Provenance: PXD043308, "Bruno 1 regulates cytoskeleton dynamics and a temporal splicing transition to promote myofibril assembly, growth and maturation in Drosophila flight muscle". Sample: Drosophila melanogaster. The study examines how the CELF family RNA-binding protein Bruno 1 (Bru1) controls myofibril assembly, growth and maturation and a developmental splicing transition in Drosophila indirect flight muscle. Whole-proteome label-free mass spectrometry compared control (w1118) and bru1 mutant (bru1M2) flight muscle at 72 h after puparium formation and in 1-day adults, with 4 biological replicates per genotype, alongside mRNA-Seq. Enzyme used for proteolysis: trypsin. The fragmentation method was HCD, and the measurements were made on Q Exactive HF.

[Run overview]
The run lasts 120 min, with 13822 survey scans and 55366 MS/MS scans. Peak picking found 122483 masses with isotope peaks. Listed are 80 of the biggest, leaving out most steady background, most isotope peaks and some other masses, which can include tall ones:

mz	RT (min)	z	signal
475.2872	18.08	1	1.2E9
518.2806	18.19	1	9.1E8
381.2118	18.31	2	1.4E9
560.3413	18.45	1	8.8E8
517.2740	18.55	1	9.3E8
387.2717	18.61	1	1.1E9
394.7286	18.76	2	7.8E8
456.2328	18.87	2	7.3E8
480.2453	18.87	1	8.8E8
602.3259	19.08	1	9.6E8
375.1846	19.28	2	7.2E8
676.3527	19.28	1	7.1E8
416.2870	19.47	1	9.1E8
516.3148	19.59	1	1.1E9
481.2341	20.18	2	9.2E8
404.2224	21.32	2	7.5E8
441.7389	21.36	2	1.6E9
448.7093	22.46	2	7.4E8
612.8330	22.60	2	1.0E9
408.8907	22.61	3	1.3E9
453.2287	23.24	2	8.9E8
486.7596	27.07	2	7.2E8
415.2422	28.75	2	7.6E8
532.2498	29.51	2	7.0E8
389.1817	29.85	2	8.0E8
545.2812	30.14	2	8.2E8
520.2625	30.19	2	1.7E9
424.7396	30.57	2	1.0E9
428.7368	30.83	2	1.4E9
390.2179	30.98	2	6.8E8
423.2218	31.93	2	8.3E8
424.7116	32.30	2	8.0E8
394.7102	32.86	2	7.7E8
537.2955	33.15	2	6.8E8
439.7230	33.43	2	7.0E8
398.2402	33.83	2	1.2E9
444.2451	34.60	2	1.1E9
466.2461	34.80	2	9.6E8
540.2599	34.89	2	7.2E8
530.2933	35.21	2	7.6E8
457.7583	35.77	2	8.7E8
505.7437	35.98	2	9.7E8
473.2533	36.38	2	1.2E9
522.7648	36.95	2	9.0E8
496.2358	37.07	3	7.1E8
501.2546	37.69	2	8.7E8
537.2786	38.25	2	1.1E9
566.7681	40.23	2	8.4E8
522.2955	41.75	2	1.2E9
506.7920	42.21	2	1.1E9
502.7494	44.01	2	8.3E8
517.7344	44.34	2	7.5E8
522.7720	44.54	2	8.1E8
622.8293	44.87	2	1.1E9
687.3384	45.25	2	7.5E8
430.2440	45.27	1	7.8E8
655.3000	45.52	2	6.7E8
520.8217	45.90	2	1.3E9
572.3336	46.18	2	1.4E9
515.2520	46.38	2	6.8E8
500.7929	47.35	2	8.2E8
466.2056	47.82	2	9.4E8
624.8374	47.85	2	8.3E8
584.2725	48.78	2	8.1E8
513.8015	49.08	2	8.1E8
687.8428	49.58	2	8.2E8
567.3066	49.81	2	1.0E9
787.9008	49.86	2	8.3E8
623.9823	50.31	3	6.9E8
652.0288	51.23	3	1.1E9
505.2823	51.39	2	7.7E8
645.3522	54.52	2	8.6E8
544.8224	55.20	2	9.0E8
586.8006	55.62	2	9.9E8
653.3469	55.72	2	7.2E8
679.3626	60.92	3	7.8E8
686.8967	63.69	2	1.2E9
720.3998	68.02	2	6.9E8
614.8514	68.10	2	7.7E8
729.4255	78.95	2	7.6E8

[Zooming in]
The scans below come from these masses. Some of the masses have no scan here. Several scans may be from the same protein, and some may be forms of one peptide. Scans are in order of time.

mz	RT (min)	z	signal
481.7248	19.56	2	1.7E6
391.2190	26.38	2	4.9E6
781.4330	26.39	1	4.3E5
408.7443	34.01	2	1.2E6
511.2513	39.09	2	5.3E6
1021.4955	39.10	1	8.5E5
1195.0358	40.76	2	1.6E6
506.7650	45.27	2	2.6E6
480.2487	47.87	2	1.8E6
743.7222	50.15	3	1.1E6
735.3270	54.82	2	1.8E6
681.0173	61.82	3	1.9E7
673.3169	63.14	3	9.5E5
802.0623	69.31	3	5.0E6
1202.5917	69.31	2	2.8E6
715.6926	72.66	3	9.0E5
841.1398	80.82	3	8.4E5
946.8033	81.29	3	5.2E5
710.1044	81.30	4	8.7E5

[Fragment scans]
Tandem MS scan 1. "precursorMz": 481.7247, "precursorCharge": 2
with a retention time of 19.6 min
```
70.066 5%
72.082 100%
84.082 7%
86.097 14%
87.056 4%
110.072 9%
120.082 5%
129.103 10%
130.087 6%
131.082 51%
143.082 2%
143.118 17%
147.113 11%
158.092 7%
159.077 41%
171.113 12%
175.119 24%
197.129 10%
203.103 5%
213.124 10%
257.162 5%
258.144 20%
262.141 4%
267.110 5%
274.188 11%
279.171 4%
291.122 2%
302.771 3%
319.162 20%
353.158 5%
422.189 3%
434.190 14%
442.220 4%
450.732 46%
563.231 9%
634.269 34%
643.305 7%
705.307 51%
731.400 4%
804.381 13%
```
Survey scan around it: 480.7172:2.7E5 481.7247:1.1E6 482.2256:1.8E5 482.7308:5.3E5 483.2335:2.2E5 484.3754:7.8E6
Fragment ions:
147.113: y1 +K
262.141: y2 +D
319.162: y3 +G
434.190: y4 +D
563.231: y5 +E
634.269: y6 +A
705.307: y7 +A
353.158: y7^2
804.381: y8 +V
159.077: b2 +SA
258.144: b3 +V
129.103: y1-18
130.087: y1-17
131.082: a2
143.082: int(AA)
143.118: int(AV-28)
171.113: int(AV)
72.082: Imm-V
84.082: Imm-K-17
Leading candidate: SAVAAEDGDK
Confidence: firm

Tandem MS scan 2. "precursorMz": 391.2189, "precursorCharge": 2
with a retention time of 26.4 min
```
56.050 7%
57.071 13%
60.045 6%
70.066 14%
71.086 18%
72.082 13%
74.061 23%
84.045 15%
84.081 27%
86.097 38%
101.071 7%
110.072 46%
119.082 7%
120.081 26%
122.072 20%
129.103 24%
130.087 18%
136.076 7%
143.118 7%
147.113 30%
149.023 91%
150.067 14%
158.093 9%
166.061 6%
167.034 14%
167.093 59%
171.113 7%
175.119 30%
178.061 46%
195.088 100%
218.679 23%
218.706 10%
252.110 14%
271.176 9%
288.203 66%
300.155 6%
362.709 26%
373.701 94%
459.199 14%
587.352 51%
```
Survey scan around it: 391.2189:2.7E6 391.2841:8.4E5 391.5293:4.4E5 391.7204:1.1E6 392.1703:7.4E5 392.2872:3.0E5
Fragment ions:
175.119: y1 +R
288.203: y2 +I
587.352: y5 +GLE
362.709: y6^2 +H
195.088: b2 +GH
252.110: b3 +G
158.093: y1-17
271.176: y2-17
167.093: a2
143.118: int(GL-28)
171.113: int(GL)
300.155: int(GLE)
84.045: Imm-E-18
86.097: Imm-L/I
110.072: Imm-H
Leading candidate: GHGLEIR
Confidence: firm

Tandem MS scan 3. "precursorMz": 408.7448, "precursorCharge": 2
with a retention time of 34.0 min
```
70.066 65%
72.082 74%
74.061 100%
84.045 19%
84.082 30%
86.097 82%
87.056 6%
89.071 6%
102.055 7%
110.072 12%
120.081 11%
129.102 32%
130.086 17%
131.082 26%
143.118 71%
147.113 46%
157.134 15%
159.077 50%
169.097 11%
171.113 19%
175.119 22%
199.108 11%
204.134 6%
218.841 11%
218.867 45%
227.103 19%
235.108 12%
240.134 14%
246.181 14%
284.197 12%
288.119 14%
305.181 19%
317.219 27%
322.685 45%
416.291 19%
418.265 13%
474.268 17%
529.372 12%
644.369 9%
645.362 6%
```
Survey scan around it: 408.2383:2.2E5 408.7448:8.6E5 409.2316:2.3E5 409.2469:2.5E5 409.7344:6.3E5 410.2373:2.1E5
Fragment ions:
147.113: y1 +K
246.181: y2 +V
317.219: y3 +A
416.291: y4 +V
529.372: y5 +L
159.077: b2 +TG
288.119: b3 +E
129.102: y1-18
130.086: y1-17
74.061: a1
131.082: a2
143.118: int(VA-28)
171.113: int(VA)
284.197: int(LVA)
72.082: Imm-V
84.045: Imm-E-18
84.082: Imm-K-17
86.097: Imm-L/I
102.055: Imm-E
Leading candidate: TGELVAVK
Confidence: firm

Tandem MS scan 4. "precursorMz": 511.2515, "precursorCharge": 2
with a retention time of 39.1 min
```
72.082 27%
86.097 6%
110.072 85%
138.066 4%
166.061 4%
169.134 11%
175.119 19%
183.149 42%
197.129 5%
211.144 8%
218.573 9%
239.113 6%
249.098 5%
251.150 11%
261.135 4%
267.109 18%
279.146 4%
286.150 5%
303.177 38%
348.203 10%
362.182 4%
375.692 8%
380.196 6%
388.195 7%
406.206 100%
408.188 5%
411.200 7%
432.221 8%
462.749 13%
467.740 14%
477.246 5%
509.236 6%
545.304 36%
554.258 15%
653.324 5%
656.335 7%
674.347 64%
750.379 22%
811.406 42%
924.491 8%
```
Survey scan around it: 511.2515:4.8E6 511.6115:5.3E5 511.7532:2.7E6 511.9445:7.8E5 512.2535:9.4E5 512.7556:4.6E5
Fragment ions:
175.119: y1 +R
554.258: y4 +TYD
653.324: y5 +V
750.379: y6 +P
375.692: y6^2
72.082: Imm-V
Leading candidate: DGVPVTYDR
Confidence: good

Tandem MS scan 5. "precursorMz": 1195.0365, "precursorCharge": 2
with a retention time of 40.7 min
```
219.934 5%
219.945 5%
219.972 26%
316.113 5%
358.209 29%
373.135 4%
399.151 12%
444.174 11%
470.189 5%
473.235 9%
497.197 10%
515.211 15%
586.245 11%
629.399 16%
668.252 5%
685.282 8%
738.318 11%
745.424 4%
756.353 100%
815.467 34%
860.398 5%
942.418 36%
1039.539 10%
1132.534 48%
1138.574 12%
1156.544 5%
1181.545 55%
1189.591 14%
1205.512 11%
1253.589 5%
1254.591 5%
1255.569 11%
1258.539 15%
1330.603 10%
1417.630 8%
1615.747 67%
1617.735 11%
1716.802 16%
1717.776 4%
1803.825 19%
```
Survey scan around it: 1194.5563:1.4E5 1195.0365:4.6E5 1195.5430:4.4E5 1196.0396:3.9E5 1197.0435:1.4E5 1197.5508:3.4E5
Fragment ions:
358.209: y3 +PNK
473.235: y4 +D
756.353: y7 +PGE
942.418: y9 +GE
1156.544: y11 +TI
1330.603: y13 +SS
1615.747: y16 +PTS
1716.802: y17 +T
1803.825: y18 +S
444.174: b5
515.211: b6 +A
586.245: b7 +A
497.197: b6-18
316.113: int(DEA)
373.135: int(AGDE)
399.151: int(PGED)
Leading candidate: AAGDEAASTPTSSSTIGEPGEDPNK
Confidence: firm

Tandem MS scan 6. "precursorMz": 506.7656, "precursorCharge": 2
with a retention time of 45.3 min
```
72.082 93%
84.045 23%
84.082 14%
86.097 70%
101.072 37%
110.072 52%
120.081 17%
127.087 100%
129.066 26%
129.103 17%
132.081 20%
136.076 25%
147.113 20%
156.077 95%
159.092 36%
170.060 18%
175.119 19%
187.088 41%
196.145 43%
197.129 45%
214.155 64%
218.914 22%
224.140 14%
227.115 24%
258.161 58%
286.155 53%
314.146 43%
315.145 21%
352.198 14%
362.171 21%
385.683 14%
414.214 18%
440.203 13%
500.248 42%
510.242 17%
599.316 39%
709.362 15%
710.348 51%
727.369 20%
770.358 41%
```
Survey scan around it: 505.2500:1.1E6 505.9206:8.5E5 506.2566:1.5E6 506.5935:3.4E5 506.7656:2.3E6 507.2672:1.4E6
Fragment ions:
156.077: y1 +H
227.115: y2 +A
314.146: y3 +S
500.248: y5 +SV
599.316: y6 +V
727.369: y7 +Q
286.155: b2 +VW
414.214: b3 +Q
709.362: y7-18
710.348: y7-17
258.161: a2
315.145: int(WQ)
72.082: Imm-V
84.045: Imm-Q-17
101.072: Imm-Q
110.072: Imm-H
159.092: Imm-W
Leading candidate: VWQVSVSAH
Confidence: firm

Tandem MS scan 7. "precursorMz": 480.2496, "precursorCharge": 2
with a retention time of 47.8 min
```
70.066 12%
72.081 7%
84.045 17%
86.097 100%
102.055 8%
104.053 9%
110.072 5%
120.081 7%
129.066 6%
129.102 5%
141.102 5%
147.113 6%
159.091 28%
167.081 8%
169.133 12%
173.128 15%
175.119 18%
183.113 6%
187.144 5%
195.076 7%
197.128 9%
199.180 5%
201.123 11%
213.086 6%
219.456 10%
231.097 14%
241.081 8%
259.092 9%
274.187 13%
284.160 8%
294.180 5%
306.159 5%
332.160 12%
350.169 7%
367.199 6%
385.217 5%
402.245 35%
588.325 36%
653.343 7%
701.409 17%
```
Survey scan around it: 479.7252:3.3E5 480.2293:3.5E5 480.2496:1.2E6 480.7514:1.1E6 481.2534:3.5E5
Fragment ions:
175.119: y1 +R
274.187: y2 +V
402.245: y3 +Q
588.325: y4 +W
701.409: y5 +L
259.092: b2 +EE
385.217: y3-17
241.081: b2-18
102.055: a1
231.097: a2
72.081: Imm-V
84.045: Imm-E-18
86.097: Imm-L/I
159.091: Imm-W
Leading candidate: EELWQVR
Confidence: firm

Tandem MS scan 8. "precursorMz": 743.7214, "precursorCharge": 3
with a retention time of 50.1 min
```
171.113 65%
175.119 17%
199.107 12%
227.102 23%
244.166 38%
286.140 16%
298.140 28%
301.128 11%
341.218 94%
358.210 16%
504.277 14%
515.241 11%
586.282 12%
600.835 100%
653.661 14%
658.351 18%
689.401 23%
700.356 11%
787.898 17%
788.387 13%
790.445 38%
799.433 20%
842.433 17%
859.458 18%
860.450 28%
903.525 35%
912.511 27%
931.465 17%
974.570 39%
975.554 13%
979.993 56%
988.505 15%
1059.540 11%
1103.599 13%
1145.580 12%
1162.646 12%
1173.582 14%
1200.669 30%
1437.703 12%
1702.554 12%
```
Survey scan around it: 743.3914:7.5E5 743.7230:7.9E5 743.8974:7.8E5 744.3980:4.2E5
Fragment ions: none made
Leading candidate: not identified
Part of the spectrum fits: GLDPEALTGKYPPK, 2+, precursor 743.40. Ions: b2 171.113, y2 244.166, b3 286.140, y3 341.218, y6 689.401, y7 790.445, y8 903.525, y9 974.570, b11 1145.580, y11 1200.669

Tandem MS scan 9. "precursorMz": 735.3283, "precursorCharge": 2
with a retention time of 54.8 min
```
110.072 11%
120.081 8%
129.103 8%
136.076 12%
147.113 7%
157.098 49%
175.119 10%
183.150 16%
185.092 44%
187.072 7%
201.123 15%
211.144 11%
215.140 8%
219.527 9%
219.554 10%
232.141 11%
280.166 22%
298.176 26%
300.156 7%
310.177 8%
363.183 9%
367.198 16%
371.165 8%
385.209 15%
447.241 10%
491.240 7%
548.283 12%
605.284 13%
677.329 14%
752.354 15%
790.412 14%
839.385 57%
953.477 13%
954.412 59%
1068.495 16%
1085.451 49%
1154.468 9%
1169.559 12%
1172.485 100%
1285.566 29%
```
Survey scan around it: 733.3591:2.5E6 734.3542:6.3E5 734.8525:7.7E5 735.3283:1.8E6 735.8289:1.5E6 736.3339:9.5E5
Fragment ions:
175.119: y1 +R
232.141: y2 +G
363.183: y3 +M
491.240: y4 +Q
605.284: y5 +N
752.354: y6 +F
839.385: y7 +S
954.412: y8 +D
1085.451: y9 +M
1172.485: y10 +S
1285.566: y11 +L
185.092: b2 +SP
298.176: b3 +L
385.209: b4 +S
1154.468: y10-18
280.166: b3-18
367.198: b4-18
157.098: a2
183.150: int(PL-28)
201.123: int(LS)
211.144: int(PL)
120.081: Imm-F
Leading candidate: SPLSMDSFNQMGR
Confidence: firm

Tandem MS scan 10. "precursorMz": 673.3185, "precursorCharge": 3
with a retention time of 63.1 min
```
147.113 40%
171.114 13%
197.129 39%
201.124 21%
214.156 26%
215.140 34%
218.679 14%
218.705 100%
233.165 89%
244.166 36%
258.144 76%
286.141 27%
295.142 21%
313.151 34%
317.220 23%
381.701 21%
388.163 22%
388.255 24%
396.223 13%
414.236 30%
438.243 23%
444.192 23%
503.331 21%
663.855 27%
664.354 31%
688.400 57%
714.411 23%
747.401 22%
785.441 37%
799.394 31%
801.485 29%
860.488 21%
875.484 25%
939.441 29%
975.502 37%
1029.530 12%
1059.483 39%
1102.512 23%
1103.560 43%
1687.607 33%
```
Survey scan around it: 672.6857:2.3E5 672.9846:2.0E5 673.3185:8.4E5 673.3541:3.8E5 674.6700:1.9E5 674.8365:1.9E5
Fragment ions: none made
Leading candidate: not identified

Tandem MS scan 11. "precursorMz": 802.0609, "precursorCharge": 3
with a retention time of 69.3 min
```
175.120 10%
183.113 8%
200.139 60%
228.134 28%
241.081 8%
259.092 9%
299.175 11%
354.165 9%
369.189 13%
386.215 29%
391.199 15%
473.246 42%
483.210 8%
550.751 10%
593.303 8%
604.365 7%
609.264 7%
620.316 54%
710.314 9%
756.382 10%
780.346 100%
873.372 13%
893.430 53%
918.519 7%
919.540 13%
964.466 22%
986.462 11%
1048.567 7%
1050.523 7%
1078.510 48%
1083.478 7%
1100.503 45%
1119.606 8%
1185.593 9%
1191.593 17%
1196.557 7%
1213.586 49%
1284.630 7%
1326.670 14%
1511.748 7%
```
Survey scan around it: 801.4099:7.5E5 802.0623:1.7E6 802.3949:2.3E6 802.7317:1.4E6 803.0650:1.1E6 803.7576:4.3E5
Fragment ions:
175.120: y1 +R
386.215: y3 +PN
473.246: y4 +S
620.316: y5 +F
780.346: y6 +C(+57.02)
893.430: y7 +L
964.466: y8 +A
1078.510: y9 +N
1191.593: y10 +I
228.134: b2 +NL
391.199: b3 +Y
1100.503: b9
550.751: b9^2
1213.586: b10 +I
1326.670: b11 +I
1511.748: b13 +NA
756.382: b13^2
369.189: y3-17
1083.478: b9-17
1196.557: b10-17
200.139: a2
1185.593: a10
Leading candidate: NLYTLEHNDIINALC(+57.02)FSPNR
Confidence: firm

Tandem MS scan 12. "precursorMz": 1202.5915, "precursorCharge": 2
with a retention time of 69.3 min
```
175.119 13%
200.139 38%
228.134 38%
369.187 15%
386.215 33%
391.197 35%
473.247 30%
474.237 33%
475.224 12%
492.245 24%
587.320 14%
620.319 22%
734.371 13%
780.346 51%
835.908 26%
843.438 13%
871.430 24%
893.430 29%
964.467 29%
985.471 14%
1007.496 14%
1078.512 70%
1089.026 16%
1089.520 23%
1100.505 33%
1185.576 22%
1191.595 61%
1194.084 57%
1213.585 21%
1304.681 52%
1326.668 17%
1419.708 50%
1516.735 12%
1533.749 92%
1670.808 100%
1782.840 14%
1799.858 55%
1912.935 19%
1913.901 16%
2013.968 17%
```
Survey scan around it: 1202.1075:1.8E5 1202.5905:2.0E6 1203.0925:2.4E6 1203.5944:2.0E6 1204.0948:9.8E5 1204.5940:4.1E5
The same neutral mass as scan 11, in a different charge state and at about the same time. The peaks in common include scan 11's y3, y4, y5, y6, y7, y8, y9 and y10.
Fragment ions:
175.119: y1 +R
386.215: y3 +PN
473.247: y4 +S
620.319: y5 +F
780.346: y6 +C(+57.02)
893.430: y7 +L
964.467: y8 +A
1078.512: y9 +N
1191.595: y10 +I
1304.681: y11 +I
1419.708: y12 +D
1533.749: y13 +N
1670.808: y14 +H
835.908: y14^2
1799.858: y15 +E
1912.935: y16 +L
2013.968: y17 +T
1007.496: y17^2
1089.026: y18^2 +Y
228.134: b2 +NL
391.197: b3 +Y
492.245: b4 +T
734.371: b6 +LE
871.430: b7 +H
985.471: b8 +N
1100.505: b9 +D
1213.585: b10 +I
1326.668: b11 +I
369.187: y3-17
1516.735: y13-17
474.237: b4-18
475.224: b4-17
587.320: b5-18
200.139: a2
843.438: a7
1194.084: prec-17^2
1089.520: y18^2 M+1
Leading candidate: NLYTLEHNDIINALC(+57.02)FSPNR
Confidence: firm

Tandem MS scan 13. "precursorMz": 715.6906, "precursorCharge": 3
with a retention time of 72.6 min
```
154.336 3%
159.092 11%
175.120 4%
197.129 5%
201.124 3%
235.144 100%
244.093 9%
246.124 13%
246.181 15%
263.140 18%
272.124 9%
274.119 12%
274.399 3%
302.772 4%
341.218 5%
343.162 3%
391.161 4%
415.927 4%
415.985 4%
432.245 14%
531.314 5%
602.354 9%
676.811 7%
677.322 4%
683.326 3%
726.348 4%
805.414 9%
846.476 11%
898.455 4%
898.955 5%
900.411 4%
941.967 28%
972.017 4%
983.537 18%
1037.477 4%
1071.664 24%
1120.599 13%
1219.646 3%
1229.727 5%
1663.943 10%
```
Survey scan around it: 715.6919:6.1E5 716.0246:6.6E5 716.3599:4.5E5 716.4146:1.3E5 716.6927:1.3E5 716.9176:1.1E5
Fragment ions:
246.181: y2 +VK
432.245: y4 +GE
531.314: y5 +V
602.354: y6 +A
846.476: y8 +ML
983.537: y9 +H
1120.599: y10 +H
805.414: y14^2
898.455: y15^2 +W
941.967: y16^2 +S
263.140: b2 +YV
235.144: a2
244.093: int(NE)
246.124: int(SW-28)
274.119: int(SW)
341.218: int(LAVG)
391.161: int(NEF)
159.092: Imm-W
898.955: y15^2 M+1
Leading candidate: YVSWNEFVHHMLAVGEVK
Confidence: firm

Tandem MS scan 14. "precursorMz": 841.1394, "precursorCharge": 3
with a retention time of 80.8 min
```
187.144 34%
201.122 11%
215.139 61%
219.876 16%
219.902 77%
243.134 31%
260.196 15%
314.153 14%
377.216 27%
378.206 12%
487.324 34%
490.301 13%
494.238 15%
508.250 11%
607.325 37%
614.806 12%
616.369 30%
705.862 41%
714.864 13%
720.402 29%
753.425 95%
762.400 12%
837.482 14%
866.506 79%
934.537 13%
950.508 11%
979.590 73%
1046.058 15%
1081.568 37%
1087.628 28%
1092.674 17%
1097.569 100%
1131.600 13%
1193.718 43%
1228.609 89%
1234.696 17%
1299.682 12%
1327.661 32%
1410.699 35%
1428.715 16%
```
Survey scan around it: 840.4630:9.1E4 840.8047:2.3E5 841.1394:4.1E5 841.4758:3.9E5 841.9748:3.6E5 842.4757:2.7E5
Fragment ions:
260.196: y2 +IK
487.324: y5 +GAV
616.369: y6 +E
753.425: y7 +H
377.216: y7^2
866.506: y8 +L
979.590: y9 +I
490.301: y9^2
1092.674: y10 +I
1193.718: y11 +T
243.134: b2 +EL
837.482: b7
1097.569: b9 +ME
1228.609: b10 +M
614.806: b10^2
1327.661: b11 +V
1428.715: b12 +T
714.864: b12^2
1046.058: b18^2
1081.568: b19^2 +A
950.508: b8-18
1410.699: b12-18
705.862: b12-18^2
762.400: b13-18^2
215.139: a2
1299.682: a11
201.122: int(VT)
Leading candidate: ELIIRPDMEMVTIILHEGAVIK at M+1
Confidence: firm

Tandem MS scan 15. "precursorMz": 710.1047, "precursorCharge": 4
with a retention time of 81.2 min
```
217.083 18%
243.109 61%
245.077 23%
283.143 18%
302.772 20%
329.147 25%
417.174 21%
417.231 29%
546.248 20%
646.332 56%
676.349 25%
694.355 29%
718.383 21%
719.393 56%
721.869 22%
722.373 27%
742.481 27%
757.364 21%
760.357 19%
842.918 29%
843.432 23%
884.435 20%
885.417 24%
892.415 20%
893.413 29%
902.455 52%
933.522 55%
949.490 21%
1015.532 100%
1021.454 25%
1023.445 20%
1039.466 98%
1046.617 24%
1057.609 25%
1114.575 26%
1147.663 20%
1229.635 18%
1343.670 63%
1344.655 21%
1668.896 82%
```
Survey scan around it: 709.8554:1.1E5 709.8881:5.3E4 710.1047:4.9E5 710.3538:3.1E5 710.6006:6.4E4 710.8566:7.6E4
Fragment ions:
646.332: y6
902.455: y8 +QQ
1015.532: y9 +L
1229.635: y11 +DV
1343.670: y12 +N
721.869: y13^2 +V
842.918: y16^2 +GNA
694.355: b6
1039.466: b9 +TDE
757.364: y7-17
884.435: y8-18
885.417: y8-17
676.349: b6-18
892.415: b8-18
893.413: b8-17
1021.454: b9-18
217.083: int(TD)
243.109: int(GNA)
245.077: int(DE)
329.147: int(VND)
722.373: y13^2 M+1
Leading candidate: QHLDSLTDEIGNAVNDVLQQSGAFHK at M+1
Confidence: good

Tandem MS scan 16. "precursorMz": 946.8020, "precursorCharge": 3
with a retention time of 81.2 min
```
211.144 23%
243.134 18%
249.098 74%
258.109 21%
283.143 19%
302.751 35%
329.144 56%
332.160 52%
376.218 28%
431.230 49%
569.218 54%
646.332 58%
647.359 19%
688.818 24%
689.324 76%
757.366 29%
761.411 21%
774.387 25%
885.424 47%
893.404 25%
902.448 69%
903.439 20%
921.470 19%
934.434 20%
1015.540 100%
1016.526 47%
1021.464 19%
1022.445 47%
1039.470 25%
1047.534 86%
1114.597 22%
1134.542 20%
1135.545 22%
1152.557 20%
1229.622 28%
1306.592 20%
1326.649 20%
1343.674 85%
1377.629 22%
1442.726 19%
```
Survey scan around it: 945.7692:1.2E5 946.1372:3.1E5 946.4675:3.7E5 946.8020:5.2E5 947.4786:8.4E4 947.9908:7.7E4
Fragment ions:
646.332: y6
774.387: y7 +Q
902.448: y8 +Q
1015.540: y9 +L
1114.597: y10 +V
1229.622: y11 +D
1343.674: y12 +N
1442.726: y13 +V
1039.470: b9
1152.557: b10 +I
757.366: y7-17
885.424: y8-17
1326.649: y12-17
249.098: b2-17
893.404: b8-17
1021.464: b9-18
1022.445: b9-17
1134.542: b10-18
1135.545: b10-17
1306.592: b12-17
1377.629: b13-17
688.818: b13-18^2
689.324: b13-17^2
243.134: int(EI)
329.144: int(VND)
Leading candidate: QHLDSLTDEIGNAVNDVLQQSGAFHK at M+2
Confidence: good

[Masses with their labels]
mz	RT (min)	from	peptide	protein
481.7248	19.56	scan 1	SAVAAEDGDK	Spg7
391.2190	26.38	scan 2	GHGLEIR	LD30822p (Q9VH02)
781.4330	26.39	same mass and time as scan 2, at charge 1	GHGLEIR	LD30822p (Q9VH02)
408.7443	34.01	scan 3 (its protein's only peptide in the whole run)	TGELVAVK	Adck1 (rests on one peptide)
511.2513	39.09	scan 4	DGVPVTYDR	Spg7
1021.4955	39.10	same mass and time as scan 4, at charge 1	DGVPVTYDR	Spg7
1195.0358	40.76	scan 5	AAGDEAASTPTSSSTIGEPGEDPNK	Spg7
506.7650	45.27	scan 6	VWQVSVSAH	Rack1
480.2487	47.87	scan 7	EELWQVR	LD30822p (Q9VH02)
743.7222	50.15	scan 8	no label	-
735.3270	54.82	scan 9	SPLSMDSFNQMGR	Spg7
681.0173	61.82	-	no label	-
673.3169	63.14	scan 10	no label	-
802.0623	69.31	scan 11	NLYTLEHNDIINALC(+57.02)FSPNR	Rack1
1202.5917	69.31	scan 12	NLYTLEHNDIINALC(+57.02)FSPNR	Rack1
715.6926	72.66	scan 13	YVSWNEFVHHMLAVGEVK	Spg7
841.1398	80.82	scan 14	ELIIRPDMEMVTIILHEGAVIK at M+1	Spg7
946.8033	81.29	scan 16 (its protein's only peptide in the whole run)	QHLDSLTDEIGNAVNDVLQQSGAFHK at M+2	Uncharacterized protein, isoform F (M9PHV4) (rests on one peptide)
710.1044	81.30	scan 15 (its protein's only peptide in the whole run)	QHLDSLTDEIGNAVNDVLQQSGAFHK at M+1	Uncharacterized protein, isoform F (M9PHV4) (rests on one peptide)

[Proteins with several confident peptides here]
- Scans 1, 4, 5, 9, 13 and 14: 6 peptides of EG:100G10.7 protein (Spg7, O76867). These scans cover residues 116-125, 129-153, 200-239, 273-281 and 311-323 of its 819 residues.
- Scans 2 and 7: 2 peptides of LD30822p (Dmel\CG6293, Q9VH02). These scans cover residues 148-154 and 243-249 of its 573 residues.
- Scans 6, 11 and 12: 2 peptides of Small ribosomal subunit protein RACK1 (Rack1, O18640). These scans cover residues 227-246 and 310-318 of its 318 residues.